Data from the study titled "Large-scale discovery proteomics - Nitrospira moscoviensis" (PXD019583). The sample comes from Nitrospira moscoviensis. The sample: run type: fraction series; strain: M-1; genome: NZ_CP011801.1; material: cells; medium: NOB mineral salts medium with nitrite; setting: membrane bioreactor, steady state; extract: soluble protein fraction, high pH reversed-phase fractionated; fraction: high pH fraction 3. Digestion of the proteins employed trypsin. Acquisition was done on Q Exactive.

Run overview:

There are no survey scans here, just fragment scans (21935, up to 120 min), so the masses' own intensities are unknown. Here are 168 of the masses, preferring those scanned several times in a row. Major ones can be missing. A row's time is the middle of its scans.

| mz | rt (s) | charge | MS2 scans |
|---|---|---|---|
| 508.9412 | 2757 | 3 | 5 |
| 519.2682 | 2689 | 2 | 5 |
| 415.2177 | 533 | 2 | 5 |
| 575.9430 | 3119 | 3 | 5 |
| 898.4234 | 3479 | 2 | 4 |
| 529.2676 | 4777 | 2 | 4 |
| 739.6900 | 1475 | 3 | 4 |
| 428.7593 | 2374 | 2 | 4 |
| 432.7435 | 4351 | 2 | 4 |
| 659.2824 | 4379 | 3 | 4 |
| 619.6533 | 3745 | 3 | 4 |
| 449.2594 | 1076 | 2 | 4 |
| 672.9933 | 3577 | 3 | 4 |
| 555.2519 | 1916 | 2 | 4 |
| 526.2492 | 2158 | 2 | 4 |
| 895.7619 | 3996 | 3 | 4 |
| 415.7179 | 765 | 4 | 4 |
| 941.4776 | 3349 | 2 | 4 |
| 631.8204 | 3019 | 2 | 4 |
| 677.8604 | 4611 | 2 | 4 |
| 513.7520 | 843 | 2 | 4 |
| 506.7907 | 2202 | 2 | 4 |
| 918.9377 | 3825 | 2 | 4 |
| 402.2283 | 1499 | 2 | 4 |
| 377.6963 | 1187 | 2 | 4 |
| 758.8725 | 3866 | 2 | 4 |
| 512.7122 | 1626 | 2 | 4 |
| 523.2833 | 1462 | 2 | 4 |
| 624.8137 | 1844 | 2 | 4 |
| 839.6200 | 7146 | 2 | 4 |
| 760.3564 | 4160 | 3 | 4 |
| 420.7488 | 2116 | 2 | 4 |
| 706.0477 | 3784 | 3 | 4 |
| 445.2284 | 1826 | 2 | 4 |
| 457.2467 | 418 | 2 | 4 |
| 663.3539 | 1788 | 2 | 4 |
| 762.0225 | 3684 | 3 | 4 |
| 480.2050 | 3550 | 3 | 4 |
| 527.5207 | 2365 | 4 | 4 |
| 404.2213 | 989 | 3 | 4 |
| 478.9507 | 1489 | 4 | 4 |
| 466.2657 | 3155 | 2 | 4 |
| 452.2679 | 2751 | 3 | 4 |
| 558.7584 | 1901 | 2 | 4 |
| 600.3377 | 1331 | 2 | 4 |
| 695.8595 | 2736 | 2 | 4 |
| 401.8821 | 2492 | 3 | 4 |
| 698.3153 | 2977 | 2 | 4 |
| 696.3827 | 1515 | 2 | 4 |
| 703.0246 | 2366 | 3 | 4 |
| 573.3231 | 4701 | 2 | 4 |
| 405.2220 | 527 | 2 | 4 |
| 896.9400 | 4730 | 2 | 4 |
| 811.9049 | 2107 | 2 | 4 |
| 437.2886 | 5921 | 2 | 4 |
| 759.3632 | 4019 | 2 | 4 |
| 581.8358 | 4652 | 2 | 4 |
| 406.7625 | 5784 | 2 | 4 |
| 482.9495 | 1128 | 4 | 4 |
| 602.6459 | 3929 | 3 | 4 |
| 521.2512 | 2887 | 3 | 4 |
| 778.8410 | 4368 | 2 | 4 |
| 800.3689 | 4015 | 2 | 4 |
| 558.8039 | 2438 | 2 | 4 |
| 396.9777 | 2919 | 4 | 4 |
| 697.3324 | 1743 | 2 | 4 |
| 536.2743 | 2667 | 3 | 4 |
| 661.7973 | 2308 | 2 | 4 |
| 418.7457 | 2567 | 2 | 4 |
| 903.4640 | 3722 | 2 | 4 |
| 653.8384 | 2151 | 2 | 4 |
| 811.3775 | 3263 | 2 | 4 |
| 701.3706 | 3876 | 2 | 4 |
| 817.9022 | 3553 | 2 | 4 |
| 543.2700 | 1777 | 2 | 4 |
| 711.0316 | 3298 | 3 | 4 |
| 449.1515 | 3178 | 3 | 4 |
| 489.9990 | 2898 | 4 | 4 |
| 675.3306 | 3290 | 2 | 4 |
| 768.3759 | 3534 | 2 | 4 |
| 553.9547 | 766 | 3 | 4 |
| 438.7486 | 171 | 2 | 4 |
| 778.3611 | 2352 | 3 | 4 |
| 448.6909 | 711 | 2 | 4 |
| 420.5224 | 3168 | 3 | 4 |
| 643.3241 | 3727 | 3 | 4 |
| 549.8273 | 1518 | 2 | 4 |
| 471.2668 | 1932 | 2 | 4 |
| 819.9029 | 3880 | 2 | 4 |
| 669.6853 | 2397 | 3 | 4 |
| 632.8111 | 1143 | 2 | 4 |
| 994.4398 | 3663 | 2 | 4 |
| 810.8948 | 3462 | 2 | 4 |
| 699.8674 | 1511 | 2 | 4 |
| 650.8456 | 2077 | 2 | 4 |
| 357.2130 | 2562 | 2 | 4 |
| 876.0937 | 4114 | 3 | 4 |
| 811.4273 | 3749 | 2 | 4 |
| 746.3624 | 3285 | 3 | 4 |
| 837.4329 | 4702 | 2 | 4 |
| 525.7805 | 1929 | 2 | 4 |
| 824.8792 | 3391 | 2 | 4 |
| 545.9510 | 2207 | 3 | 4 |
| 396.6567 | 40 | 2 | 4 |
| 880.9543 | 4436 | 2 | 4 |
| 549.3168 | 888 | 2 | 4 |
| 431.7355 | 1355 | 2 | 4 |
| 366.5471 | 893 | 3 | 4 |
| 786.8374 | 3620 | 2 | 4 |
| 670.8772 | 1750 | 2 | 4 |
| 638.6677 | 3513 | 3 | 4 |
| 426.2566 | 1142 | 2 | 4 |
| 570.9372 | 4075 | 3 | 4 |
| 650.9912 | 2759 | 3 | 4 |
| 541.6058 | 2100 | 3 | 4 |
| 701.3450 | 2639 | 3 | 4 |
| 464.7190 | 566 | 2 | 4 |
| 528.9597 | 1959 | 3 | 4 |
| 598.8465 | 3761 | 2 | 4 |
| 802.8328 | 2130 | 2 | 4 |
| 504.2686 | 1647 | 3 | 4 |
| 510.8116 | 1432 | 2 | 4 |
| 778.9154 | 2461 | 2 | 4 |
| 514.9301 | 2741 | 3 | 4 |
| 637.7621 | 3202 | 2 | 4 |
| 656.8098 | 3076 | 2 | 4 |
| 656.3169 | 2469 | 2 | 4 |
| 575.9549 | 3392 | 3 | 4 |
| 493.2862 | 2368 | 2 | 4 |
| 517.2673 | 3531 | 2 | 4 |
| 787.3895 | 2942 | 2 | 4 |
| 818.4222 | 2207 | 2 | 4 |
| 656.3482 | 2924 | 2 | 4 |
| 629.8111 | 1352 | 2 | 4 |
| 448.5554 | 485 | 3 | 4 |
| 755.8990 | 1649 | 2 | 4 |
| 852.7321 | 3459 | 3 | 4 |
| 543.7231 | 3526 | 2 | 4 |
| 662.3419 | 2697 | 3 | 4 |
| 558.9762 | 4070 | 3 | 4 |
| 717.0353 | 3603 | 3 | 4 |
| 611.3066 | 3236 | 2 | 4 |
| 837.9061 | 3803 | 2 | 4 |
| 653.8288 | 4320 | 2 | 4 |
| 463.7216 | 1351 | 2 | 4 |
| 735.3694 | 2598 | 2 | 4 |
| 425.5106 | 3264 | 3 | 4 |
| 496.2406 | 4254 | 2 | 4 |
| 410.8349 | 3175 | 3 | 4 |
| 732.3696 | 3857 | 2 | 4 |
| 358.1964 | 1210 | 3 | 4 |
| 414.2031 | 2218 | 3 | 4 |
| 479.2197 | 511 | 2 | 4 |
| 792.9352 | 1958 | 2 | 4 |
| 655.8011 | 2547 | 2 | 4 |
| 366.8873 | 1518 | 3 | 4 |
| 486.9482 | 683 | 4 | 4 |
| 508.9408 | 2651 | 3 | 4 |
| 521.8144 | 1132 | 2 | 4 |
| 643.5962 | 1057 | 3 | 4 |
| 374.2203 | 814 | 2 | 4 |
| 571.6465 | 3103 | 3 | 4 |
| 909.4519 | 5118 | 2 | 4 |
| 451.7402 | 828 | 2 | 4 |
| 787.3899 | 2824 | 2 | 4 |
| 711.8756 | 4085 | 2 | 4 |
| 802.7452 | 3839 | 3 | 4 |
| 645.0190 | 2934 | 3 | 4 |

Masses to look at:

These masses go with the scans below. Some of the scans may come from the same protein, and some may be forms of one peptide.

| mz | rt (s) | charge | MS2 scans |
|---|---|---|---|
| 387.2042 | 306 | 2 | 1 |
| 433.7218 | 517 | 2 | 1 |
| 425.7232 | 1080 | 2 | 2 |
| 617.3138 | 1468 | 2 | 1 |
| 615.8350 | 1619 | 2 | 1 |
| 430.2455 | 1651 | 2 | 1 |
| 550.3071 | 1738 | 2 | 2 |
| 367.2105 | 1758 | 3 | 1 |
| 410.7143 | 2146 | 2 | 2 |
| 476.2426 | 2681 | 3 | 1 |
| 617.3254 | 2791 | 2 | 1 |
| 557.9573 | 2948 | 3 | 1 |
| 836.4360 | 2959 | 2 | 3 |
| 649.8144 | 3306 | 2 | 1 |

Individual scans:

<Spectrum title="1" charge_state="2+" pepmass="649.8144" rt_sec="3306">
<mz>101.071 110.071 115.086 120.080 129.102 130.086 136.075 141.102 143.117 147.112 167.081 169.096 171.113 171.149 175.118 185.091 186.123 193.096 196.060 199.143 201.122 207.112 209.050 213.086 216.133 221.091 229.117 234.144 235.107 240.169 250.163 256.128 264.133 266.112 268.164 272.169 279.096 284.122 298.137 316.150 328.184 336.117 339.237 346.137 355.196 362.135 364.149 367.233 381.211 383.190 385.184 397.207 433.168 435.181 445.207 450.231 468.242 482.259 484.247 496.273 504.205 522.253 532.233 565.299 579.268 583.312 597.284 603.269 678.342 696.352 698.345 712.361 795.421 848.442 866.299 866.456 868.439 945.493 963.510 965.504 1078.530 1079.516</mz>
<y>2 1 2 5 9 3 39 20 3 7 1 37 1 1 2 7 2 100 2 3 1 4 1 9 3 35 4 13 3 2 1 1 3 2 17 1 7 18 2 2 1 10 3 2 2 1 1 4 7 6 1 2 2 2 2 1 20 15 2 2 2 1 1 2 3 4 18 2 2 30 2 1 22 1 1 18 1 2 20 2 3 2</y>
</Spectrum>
Peak assignments:
147.11	y1
234.14	y2
381.21	y3
468.24	y4
597.28	y5
696.35	y6
795.42	y7
866.46	y8
963.51	y9
482.26	y9++
1078.53	y10
221.09	b2
336.12	b3
433.17	b4
504.21	b5
603.27	b6
129.10	y1-H2O
130.09	y1-NH3
216.13	y2-H2O
450.23	y4-H2O
678.34	y6-H2O
848.44	y8-H2O
945.49	y9-H2O
193.10	a2
141.10	PA-CO internal
143.12	AV-CO internal
169.10	PA internal
171.11	AV internal
171.15	VV-CO internal
185.09	DP-CO internal
199.14	VV internal
201.12	VE-CO internal
207.11	SF-CO internal
213.09	DP internal
229.12	VE internal
235.11	SF internal
268.16	PAV internal
279.10	YD internal
284.12	DPA internal
298.14	VES-H2O internal
316.15	VES internal
328.18	VVE internal
346.14	ESF-H2O internal
364.15	ESF internal
367.23	PAVV internal
383.19	DPAV internal
496.27	PAVVE internal
120.08	imm F
136.08	imm Y
First choice: GYDPAVVESFSK
Reliability: confident, 99%
Protein: S-adenosylmethionine decarboxylase (NITMOv2_0590, A0A0K2G7S7)

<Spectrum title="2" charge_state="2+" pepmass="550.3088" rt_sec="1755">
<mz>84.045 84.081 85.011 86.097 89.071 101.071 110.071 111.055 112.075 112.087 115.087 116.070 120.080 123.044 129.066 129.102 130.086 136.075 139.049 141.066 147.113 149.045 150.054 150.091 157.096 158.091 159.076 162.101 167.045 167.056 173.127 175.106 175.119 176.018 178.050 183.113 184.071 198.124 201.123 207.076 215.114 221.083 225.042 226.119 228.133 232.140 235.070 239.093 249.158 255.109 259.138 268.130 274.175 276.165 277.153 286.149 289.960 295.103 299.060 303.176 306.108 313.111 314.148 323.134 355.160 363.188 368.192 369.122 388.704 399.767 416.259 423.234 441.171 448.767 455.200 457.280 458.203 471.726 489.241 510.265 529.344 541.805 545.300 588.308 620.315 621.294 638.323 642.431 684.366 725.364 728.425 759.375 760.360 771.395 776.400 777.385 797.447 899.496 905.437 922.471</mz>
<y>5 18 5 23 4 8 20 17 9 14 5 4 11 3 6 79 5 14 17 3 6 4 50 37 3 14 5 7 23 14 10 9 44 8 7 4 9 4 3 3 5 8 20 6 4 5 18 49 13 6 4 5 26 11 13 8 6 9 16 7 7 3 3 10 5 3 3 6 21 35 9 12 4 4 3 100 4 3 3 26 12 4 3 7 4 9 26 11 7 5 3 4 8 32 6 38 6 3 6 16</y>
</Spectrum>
Peak assignments:
175.12	y1
232.14	y2
303.18	y3
416.26	y4
529.34	y5
642.43	y6
399.77	y7++
457.28	y8++
458.20	b4
286.15	b5++
684.37	b6
797.45	b7
158.09	y1-NH3
215.11	y2-NH3
448.77	y8-NH3++
441.17	b4-NH3
159.08	a2
541.81	p-NH3++
86.10	imm L/I
112.09	imm R-NH3
First choice: ADDRLIIAGR
Reliability: probable, 90%
Protein: Thiazole synthase (thiG, A0A0K2GH65)

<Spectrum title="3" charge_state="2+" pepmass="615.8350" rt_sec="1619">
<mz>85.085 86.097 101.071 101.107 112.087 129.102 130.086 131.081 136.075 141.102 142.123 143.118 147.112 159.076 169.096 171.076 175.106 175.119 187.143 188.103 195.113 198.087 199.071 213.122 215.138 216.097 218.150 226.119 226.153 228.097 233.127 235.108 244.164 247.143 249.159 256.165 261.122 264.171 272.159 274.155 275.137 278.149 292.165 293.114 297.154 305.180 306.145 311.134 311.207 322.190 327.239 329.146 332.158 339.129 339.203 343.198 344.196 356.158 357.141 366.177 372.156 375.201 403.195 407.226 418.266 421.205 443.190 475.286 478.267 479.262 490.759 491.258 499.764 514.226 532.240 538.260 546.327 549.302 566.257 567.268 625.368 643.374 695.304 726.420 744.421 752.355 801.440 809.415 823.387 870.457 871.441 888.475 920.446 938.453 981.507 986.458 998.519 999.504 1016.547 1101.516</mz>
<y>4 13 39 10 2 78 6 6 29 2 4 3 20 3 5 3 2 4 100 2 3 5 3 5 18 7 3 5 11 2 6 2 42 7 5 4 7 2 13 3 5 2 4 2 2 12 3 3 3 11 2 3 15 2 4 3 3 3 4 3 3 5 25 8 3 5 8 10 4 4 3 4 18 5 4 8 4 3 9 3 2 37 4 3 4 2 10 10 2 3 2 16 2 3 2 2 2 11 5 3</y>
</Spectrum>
Peak assignments:
147.11	y1
218.15	y2
305.18	y3
418.27	y4
475.29	y5
546.33	y6
643.37	y7
322.19	y7++
744.42	y8
801.44	y9
888.48	y10
215.14	b2
343.20	b3
129.10	y1-H2O
130.09	y1-NH3
625.37	y7-H2O
726.42	y8-H2O
870.46	y10-H2O
871.44	y10-NH3
998.52	y11-H2O
999.50	y11-NH3
499.76	y11-H2O++
187.14	a2
226.12	PAG internal
272.16	LSA internal
339.20	PAGL internal
86.10	imm L/I
101.07	imm Q
101.11	imm K
First choice: TIQSGTPAGLSAK
Reliability: confident, 99%
Protein: Putative ATPase, AAA family (NITMOv2_0800, A0A0K2G8G9)
Looks chimeric with: KYEPYAAYPK, charge 2, m/z 615.31; its peaks: y2 244.16, b2 292.17, y3 407.23, b3 421.21, y4 478.27, y5 549.30, b6 752.36, y7 809.42, y8 938.45, b8 986.46, y9 1101.52

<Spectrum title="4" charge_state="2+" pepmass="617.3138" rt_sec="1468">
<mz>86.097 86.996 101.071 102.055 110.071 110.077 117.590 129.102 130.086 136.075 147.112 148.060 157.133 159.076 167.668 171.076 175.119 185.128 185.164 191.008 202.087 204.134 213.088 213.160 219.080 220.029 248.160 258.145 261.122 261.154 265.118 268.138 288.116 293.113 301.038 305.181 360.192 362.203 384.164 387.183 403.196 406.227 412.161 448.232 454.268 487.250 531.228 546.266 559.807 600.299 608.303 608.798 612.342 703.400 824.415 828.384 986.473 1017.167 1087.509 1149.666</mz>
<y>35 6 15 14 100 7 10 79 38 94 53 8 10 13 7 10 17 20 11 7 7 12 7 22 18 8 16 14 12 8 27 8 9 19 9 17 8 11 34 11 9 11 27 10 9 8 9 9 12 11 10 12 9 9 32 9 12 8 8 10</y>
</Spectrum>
Peak assignments:
147.11	y1
248.16	y2
305.18	y3
406.23	y4
703.40	y7
559.81	y10++
531.23	b4
986.47	b9
1087.51	b10
129.10	y1-H2O
130.09	y1-NH3
219.08	a2
608.30	p-H2O++
608.80	p-NH3++
86.10	imm L/I
101.07	imm Q
First choice: DMQRPSLTGTK
Reliability: confident, 99%
Protein: Shikimate kinase (aroK, A0A0K2G759)

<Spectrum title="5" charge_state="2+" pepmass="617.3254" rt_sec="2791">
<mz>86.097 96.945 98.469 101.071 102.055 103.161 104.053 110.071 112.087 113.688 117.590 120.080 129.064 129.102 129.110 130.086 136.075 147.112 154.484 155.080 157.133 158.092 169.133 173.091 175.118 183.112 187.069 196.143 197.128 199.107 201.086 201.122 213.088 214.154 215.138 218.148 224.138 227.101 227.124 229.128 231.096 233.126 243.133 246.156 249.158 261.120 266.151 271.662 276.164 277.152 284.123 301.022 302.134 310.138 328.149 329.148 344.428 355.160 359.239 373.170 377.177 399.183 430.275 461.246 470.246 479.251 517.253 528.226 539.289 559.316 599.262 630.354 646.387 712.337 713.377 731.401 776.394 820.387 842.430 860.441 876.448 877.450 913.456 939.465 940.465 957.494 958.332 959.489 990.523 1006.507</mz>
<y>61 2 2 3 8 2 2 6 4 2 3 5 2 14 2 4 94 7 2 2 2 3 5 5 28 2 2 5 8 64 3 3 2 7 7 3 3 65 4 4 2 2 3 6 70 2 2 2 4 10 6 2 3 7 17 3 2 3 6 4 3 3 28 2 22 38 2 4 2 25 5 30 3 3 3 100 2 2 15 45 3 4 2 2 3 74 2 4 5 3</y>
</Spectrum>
Peak assignments:
175.12	y1
246.16	y2
359.24	y3
430.28	y4
559.32	y5
630.35	y6
731.40	y7
860.44	y8
957.49	y9
479.25	y9++
277.15	b2
158.09	y1-NH3
229.13	y2-NH3
842.43	y8-H2O
940.47	y9-NH3
470.25	y9-H2O++
249.16	a2
155.08	TA-H2O internal
173.09	TA internal
199.11	PE-CO internal
201.09	AE internal
227.10	PE internal
231.10	ET internal
233.13	YP-CO internal
261.12	YP internal
284.12	ETA-H2O internal
302.13	ETA internal
310.14	PET-H2O internal
328.15	PET internal
373.17	TAEA internal
399.18	PETA internal
528.23	PETAE internal
599.26	PETAEA internal
86.10	imm L/I
102.06	imm E
112.09	imm R-NH3
136.08	imm Y
First choice: LYPETAEALAR
Reliability: confident, 99%
Protein: Haloacid dehalogenase, subfamily IA (NITMOv2_2468, A0A0K2GD49)

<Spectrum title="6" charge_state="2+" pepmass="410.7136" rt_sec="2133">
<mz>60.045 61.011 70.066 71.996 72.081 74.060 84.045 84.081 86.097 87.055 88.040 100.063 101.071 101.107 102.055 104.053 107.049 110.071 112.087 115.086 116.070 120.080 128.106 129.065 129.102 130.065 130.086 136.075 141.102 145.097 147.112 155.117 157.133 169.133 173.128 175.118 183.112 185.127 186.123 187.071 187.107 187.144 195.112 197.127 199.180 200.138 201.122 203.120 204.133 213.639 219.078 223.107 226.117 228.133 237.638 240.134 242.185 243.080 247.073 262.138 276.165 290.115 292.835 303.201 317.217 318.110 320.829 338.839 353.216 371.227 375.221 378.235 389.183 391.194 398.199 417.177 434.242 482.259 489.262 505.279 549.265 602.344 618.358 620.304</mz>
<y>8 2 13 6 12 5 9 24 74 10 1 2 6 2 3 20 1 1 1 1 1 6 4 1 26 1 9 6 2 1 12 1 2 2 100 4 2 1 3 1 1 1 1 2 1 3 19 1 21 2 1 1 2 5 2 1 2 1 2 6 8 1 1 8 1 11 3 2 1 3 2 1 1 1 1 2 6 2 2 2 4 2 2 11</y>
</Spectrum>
Peak assignments:
147.11	y1
204.13	y2
303.20	y3
434.24	y4
549.27	y5
620.30	y6
201.12	b2
129.10	y1-H2O
130.09	y1-NH3
186.12	y2-H2O
187.11	y2-NH3
183.11	b2-H2O
60.05	a1
173.13	a2
157.13	LA-CO internal
185.13	LA internal
187.07	AD internal
219.08	DM-CO internal
247.07	DM internal
318.11	ADM internal
417.18	ADMV internal
72.08	imm V
84.08	imm K-NH3
86.10	imm L/I
88.04	imm D
101.11	imm K
104.05	imm M
First choice: SLADMVGK
Reliability: confident, 99%
Protein: 6-phosphogluconate dehydrogenase (Decarboxylating) (gnd, A0A0K2GAZ1)

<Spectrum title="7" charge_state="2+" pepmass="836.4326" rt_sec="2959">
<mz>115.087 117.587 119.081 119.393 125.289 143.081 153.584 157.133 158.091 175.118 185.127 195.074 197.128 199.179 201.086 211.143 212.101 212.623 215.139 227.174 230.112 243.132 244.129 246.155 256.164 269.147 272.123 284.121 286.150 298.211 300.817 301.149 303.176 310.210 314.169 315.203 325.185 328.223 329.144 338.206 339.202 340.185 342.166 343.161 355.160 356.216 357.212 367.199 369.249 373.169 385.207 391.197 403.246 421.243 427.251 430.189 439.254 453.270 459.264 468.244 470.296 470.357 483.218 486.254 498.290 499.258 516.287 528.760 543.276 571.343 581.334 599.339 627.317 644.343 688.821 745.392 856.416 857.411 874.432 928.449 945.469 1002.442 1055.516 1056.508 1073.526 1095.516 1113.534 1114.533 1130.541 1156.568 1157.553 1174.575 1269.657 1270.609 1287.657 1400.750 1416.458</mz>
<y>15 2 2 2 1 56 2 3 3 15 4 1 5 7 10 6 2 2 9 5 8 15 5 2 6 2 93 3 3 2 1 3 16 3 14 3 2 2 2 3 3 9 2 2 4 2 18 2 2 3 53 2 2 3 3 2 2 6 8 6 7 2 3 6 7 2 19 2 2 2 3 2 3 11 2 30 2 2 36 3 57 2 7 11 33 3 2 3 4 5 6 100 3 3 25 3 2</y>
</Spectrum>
Peak assignments:
175.12	y1
246.16	y2
303.18	y3
459.26	y5
516.29	y6
644.34	y7
745.39	y8
874.43	y9
945.47	y10
1073.53	y11
1174.58	y12
1287.66	y13
1400.75	y14
143.08	b2
272.12	b3
385.21	b4
498.29	b5
599.34	b6
1156.57	b11
1270.61	b13
158.09	y1-NH3
286.15	y3-NH3
499.26	y6-NH3
627.32	y7-NH3
856.42	y9-H2O
857.41	y9-NH3
928.45	y10-NH3
1055.52	y11-H2O
1056.51	y11-NH3
1157.55	y12-NH3
1269.66	y13-H2O
367.20	b4-H2O
115.09	a2
244.13	a3
357.21	a4
470.30	a5
571.34	a6
197.13	IT-H2O internal
199.18	LI-CO internal
201.09	AE internal
212.10	TQ-H2O internal
215.14	IT internal
227.17	LI internal
230.11	TQ internal
243.13	EL internal
301.15	TQA internal
310.21	LIT-H2O internal
314.17	AEL internal
328.22	LIT internal
329.14	QAE internal
338.21	ELI-H2O internal
356.22	ELI internal
427.25	AELI internal
430.19	TQAE internal
First choice: AAELITQAETQGGVGAR
Reliability: confident, 99%
Protein: 6-phosphogluconate dehydrogenase (Decarboxylating) (gnd, A0A0K2GAZ1)

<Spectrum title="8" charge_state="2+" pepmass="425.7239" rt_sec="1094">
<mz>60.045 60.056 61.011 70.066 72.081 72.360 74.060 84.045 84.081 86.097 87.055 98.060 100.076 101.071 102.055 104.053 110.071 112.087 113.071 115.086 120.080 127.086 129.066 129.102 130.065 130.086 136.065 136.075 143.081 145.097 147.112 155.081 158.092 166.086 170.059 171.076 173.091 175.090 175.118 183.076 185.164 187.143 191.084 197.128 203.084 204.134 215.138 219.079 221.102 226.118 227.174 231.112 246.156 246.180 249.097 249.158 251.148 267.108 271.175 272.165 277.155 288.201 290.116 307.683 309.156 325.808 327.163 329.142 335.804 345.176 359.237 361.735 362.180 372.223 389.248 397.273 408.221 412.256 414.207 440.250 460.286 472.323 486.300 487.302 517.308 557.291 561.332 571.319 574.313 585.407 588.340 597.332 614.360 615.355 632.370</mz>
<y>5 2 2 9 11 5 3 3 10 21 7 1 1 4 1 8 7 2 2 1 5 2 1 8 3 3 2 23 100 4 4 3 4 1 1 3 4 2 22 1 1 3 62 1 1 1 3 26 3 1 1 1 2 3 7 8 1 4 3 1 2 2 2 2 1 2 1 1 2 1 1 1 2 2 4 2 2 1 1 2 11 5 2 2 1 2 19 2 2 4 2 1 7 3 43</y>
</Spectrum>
Peak assignments:
175.12	y1
288.20	y2
389.25	y3
460.29	y4
561.33	y5
632.37	y6
219.08	b2
290.12	b3
158.09	y1-NH3
271.18	y2-NH3
372.22	y3-NH3
272.17	y5-H2O++
614.36	y6-H2O
307.68	y6-H2O++
60.05	a1
191.08	a2
145.10	AT-CO internal
155.08	AT-H2O internal
173.09	AT internal
175.09	MA-CO internal
187.14	TL-CO internal
197.13	TL-H2O internal
203.08	MA internal
215.14	TL internal
345.18	ATAT internal
74.06	imm T
86.10	imm L/I
104.05	imm M
112.09	imm R-NH3
First choice: SMATATLR
Reliability: confident, 99%
Protein: S-adenosylmethionine decarboxylase (NITMOv2_0590, A0A0K2G7S7)

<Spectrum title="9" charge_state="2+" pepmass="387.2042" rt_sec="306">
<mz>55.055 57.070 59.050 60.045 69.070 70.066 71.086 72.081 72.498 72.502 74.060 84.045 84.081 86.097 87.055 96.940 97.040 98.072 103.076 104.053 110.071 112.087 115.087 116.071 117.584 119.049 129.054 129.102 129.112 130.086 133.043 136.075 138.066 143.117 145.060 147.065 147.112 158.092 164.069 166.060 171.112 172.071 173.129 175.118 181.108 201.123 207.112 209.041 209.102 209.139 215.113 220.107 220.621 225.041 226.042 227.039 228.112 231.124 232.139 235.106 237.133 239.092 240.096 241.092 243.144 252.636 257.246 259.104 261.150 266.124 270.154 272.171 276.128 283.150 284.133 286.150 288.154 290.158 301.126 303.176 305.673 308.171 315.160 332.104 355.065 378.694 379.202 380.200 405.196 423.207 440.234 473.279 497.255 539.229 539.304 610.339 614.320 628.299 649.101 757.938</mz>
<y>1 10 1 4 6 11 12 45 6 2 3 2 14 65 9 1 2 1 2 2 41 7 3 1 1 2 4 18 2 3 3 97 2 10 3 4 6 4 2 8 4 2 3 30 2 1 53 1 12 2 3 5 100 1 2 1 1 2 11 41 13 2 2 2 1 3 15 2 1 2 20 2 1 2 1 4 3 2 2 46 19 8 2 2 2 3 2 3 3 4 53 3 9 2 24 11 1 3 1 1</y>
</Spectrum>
Peak assignments:
175.12	y1
232.14	y2
303.18	y3
440.23	y4
220.62	y4++
539.30	y5
270.15	y5++
610.34	y6
305.67	y6++
235.11	b2
158.09	y1-NH3
215.11	y2-NH3
286.15	y3-NH3
423.21	y4-NH3
207.11	a2
378.69	p-NH3++
143.12	AV-CO internal
171.11	AV internal
181.11	HA-CO internal
209.10	HA internal
209.14	VH-CO internal
237.13	VH internal
266.12	HAG internal
308.17	AVH internal
72.08	imm V
110.07	imm H
112.09	imm R-NH3
129.11	imm R
136.08	imm Y
First choice: YAVHAGR
Reliability: confident, 99%
Protein: Thiazole synthase (thiG, A0A0K2GH65)

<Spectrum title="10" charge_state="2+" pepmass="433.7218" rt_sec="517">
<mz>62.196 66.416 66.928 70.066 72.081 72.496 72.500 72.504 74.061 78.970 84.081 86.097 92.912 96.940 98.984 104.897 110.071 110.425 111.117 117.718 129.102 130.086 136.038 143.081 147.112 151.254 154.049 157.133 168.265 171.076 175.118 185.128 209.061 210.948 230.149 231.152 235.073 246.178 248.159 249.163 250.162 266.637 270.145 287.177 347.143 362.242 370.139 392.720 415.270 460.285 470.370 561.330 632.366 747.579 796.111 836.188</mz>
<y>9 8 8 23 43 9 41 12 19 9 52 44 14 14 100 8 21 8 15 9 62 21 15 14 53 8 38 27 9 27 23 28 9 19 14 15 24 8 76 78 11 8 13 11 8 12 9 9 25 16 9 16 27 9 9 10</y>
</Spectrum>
Relative to scan 8, this peptide measures about 16.00 Da heavier. The peaks in common include scan 8's y1, y4, y5 and y6. Shifted by that mass: scan 8's b2 to 235.07.
Peak assignments:
175.12	y1
460.29	y4
561.33	y5
632.37	y6
235.07	b2
171.08	b2-CH4SO
74.06	imm T
86.10	imm L/I
First choice: SM[Oxidation]ATATLR
Reliability: probable, 90%
Protein: S-adenosylmethionine decarboxylase (NITMOv2_0590, A0A0K2G7S7)

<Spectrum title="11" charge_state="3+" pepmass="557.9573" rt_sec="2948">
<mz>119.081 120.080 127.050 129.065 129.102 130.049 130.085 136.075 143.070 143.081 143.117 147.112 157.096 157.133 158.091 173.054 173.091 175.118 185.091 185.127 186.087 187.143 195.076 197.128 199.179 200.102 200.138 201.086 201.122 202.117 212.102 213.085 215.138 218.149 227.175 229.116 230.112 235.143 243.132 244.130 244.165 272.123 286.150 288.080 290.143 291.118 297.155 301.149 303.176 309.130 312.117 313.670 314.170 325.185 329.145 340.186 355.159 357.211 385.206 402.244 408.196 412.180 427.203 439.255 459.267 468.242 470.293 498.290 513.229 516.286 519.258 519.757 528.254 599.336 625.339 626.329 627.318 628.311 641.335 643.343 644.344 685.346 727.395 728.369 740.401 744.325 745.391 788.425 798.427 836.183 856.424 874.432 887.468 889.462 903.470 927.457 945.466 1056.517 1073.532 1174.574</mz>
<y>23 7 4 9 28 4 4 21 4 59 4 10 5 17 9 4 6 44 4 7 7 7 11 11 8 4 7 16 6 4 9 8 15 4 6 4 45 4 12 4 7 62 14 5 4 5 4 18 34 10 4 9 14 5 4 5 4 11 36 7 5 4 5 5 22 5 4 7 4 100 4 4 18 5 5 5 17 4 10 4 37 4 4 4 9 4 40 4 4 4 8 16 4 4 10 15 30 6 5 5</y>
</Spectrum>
Same neutral mass as scan 7, at another charge and at about the same time. The peaks in common include scan 7's y5, y6, y7, y8, y9, y10, y11 and y12.
Peak assignments:
175.12	y1
303.18	y3
402.24	y4
459.27	y5
516.29	y6
644.34	y7
745.39	y8
874.43	y9
945.47	y10
1073.53	y11
1174.57	y12
143.08	b2
272.12	b3
385.21	b4
498.29	b5
599.34	b6
727.40	b7
798.43	b8
158.09	y1-NH3
286.15	y3-NH3
627.32	y7-NH3
728.37	y8-NH3
856.42	y9-H2O
927.46	y10-H2O
244.13	a3
357.21	a4
470.29	a5
129.07	GA internal
129.10	GV-CO internal
157.10	GV internal
173.09	AE-CO internal
186.09	QG internal
187.14	IT-CO internal
197.13	IT-H2O internal
199.18	LI-CO internal
200.10	QA internal
201.09	AE internal
202.12	TQ-CO internal
212.10	TQ-H2O internal
215.14	IT internal
227.18	LI internal
230.11	TQ internal
243.13	EL internal
301.15	TQA internal
314.17	AEL internal
329.15	QAE internal
First choice: AAELITQAETQGGVGAR
Reliability: confident, 99%
Protein: 6-phosphogluconate dehydrogenase (Decarboxylating) (gnd, A0A0K2GAZ1)
Looks chimeric with: GNHVGDGQGVGNDIYVITHDR, charge 4, m/z 556.52; its peaks: y2 290.14, b3 309.13, b4 408.20, y3 427.20, y5 641.34, y6 740.40

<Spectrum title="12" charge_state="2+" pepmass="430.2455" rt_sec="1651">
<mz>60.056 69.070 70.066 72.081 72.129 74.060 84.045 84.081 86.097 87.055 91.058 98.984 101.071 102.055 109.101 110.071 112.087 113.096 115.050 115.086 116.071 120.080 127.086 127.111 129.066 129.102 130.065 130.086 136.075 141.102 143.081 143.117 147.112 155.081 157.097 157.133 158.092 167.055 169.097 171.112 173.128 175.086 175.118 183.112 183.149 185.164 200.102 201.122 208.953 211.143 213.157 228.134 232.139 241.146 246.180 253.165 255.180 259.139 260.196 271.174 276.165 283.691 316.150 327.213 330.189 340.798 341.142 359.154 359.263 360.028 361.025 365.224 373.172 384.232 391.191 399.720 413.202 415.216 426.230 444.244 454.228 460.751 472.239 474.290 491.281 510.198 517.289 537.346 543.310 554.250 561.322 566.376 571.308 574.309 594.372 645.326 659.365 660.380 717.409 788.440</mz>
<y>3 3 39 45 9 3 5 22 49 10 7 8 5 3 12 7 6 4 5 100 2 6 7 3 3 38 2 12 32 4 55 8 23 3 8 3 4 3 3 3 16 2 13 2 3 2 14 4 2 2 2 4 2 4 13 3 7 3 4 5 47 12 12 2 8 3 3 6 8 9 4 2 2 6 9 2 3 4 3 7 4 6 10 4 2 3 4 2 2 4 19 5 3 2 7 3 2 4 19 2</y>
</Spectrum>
Peak assignments:
147.11	y1
246.18	y2
359.26	y3
474.29	y4
561.32	y5
717.41	y7
788.44	y8
143.08	b2
200.10	b3
129.10	y1-H2O
130.09	y1-NH3
543.31	y5-H2O
115.09	a2
228.13	AGV internal
316.15	SDL internal
359.15	GVSD internal
415.22	VSDL internal
72.08	imm V
84.08	imm K-NH3
86.10	imm L/I
First choice: AAGVSDLVK
Reliability: confident, 99%
Protein: Thiazole synthase (thiG, A0A0K2GH65)

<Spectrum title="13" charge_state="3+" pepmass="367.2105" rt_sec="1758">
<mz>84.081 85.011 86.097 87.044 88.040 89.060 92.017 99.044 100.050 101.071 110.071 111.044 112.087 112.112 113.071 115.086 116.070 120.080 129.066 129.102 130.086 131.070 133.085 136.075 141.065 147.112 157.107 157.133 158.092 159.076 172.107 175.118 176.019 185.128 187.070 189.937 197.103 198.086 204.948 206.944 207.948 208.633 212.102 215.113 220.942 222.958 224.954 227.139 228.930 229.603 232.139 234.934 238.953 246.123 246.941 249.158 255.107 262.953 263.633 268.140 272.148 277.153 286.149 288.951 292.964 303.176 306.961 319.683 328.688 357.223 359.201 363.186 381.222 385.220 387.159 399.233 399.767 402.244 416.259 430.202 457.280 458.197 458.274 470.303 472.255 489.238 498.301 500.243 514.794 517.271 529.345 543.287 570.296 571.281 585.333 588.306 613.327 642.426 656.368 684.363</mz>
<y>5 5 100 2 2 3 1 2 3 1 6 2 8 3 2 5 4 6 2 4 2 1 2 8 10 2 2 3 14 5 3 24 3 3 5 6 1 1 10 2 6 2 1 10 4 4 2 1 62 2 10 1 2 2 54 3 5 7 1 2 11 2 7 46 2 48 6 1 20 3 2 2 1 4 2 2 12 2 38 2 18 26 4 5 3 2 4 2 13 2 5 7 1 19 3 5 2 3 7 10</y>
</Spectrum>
Same neutral mass as scan 2, in a different charge state and at about the same time. Recurring here: that scan's y1, y2, y3, y4, y5, y6, y7++ and y8++.
Peak assignments:
175.12	y1
232.14	y2
303.18	y3
416.26	y4
208.63	y4++
529.35	y5
642.43	y6
399.77	y7++
457.28	y8++
514.79	y9++
187.07	b2
458.20	b4
229.60	b4++
571.28	b5
684.36	b6
157.11	y1-H2O
158.09	y1-NH3
215.11	y2-NH3
159.08	a2
430.20	a4
543.29	a5
656.37	a6
101.07	AG-CO internal
129.07	AG internal
157.13	IA-CO internal
185.13	IA internal
385.22	DRL internal
387.16	DDR internal
498.30	DRLI internal
500.24	DDRL internal
86.10	imm L/I
88.04	imm D
112.09	imm R-NH3
First choice: ADDRLIIAGR
Reliability: confident, 99%
Protein: Thiazole synthase (thiG, A0A0K2GH65)

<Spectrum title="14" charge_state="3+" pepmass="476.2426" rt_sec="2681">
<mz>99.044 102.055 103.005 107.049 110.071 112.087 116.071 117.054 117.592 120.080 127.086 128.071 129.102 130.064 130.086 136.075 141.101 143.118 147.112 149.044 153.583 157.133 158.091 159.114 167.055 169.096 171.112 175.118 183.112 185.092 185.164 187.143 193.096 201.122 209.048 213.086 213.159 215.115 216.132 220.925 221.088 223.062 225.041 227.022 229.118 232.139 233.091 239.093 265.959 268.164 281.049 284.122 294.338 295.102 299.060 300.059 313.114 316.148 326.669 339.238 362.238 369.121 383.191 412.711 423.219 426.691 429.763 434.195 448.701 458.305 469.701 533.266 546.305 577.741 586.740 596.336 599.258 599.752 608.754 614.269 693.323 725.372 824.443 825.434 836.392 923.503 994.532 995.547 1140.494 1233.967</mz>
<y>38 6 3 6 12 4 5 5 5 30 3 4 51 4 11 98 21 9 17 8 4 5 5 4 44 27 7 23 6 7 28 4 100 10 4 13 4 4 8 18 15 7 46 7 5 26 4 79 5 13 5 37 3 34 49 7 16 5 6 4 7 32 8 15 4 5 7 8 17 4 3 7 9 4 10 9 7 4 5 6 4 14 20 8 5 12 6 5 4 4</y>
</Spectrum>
Compared with scan 1, the neutral mass is about 128.09 Da heavier. The peaks in common include scan 1's b2 and y1. Shifted by that mass: scan 1's y2 to 362.24 (y3 here), y4 to 596.34 (y5 here), y5 to 725.37 (y6 here), y6 to 824.44 (y7 here), y7 to 923.50 (y8 here).
Peak assignments:
147.11	y1
362.24	y3
596.34	y5
725.37	y6
824.44	y7
923.50	y8
994.53	y9
546.31	y10++
221.09	b2
129.10	y1-H2O
130.09	y1-NH3
193.10	a2
268.16	PAV internal
284.12	DPA internal
316.15	VES internal
383.19	DPAV internal
102.06	imm E
120.08	imm F
136.08	imm Y
First choice: GYDPAVVESFSKK
Reliability: confident, 99%
Protein: S-adenosylmethionine decarboxylase (NITMOv2_0590, A0A0K2G7S7)

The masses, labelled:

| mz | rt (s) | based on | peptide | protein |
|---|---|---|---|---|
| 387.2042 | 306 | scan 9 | YAVHAGR | thiG |
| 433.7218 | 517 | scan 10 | SM[Oxidation]ATATLR | S-adenosylmethionine decarboxylase (A0A0K2G7S7) |
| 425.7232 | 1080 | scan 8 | SMATATLR | S-adenosylmethionine decarboxylase (A0A0K2G7S7) |
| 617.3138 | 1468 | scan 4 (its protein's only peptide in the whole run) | DMQRPSLTGTK | aroK (rests on one peptide) |
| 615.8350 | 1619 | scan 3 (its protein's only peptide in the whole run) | TIQSGTPAGLSAK | Putative ATPase, AAA family (A0A0K2G8G9) (rests on one peptide) |
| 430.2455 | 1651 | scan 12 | AAGVSDLVK | thiG |
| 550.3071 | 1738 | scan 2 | ADDRLIIAGR | thiG |
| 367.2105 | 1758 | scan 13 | ADDRLIIAGR | thiG |
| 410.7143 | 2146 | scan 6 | SLADMVGK | gnd |
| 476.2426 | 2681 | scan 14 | GYDPAVVESFSKK | S-adenosylmethionine decarboxylase (A0A0K2G7S7) |
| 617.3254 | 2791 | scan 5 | LYPETAEALAR | Haloacid dehalogenase, subfamily IA (A0A0K2GD49) |
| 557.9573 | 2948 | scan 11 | AAELITQAETQGGVGAR | gnd |
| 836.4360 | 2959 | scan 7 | AAELITQAETQGGVGAR | gnd |
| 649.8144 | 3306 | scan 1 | GYDPAVVESFSK | S-adenosylmethionine decarboxylase (A0A0K2G7S7) |

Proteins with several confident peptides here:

- Scans 1, 8, 10 and 14: 3 peptides of S-adenosylmethionine decarboxylase (NITMOv2_0590, A0A0K2G7S7). These scans cover residues 119-131 and 138-145 of its 146 residues.
- Scans 2, 9, 12 and 13: 3 peptides of Thiazole synthase (thiG, A0A0K2GH65). These scans cover residues 2-11, 92-100 and 227-233 of its 257 residues.
- Scans 6, 7 and 11: 2 peptides of 6-phosphogluconate dehydrogenase (Decarboxylating) (gnd, A0A0K2GAZ1). These scans cover residues 32-56 of its 297 residues.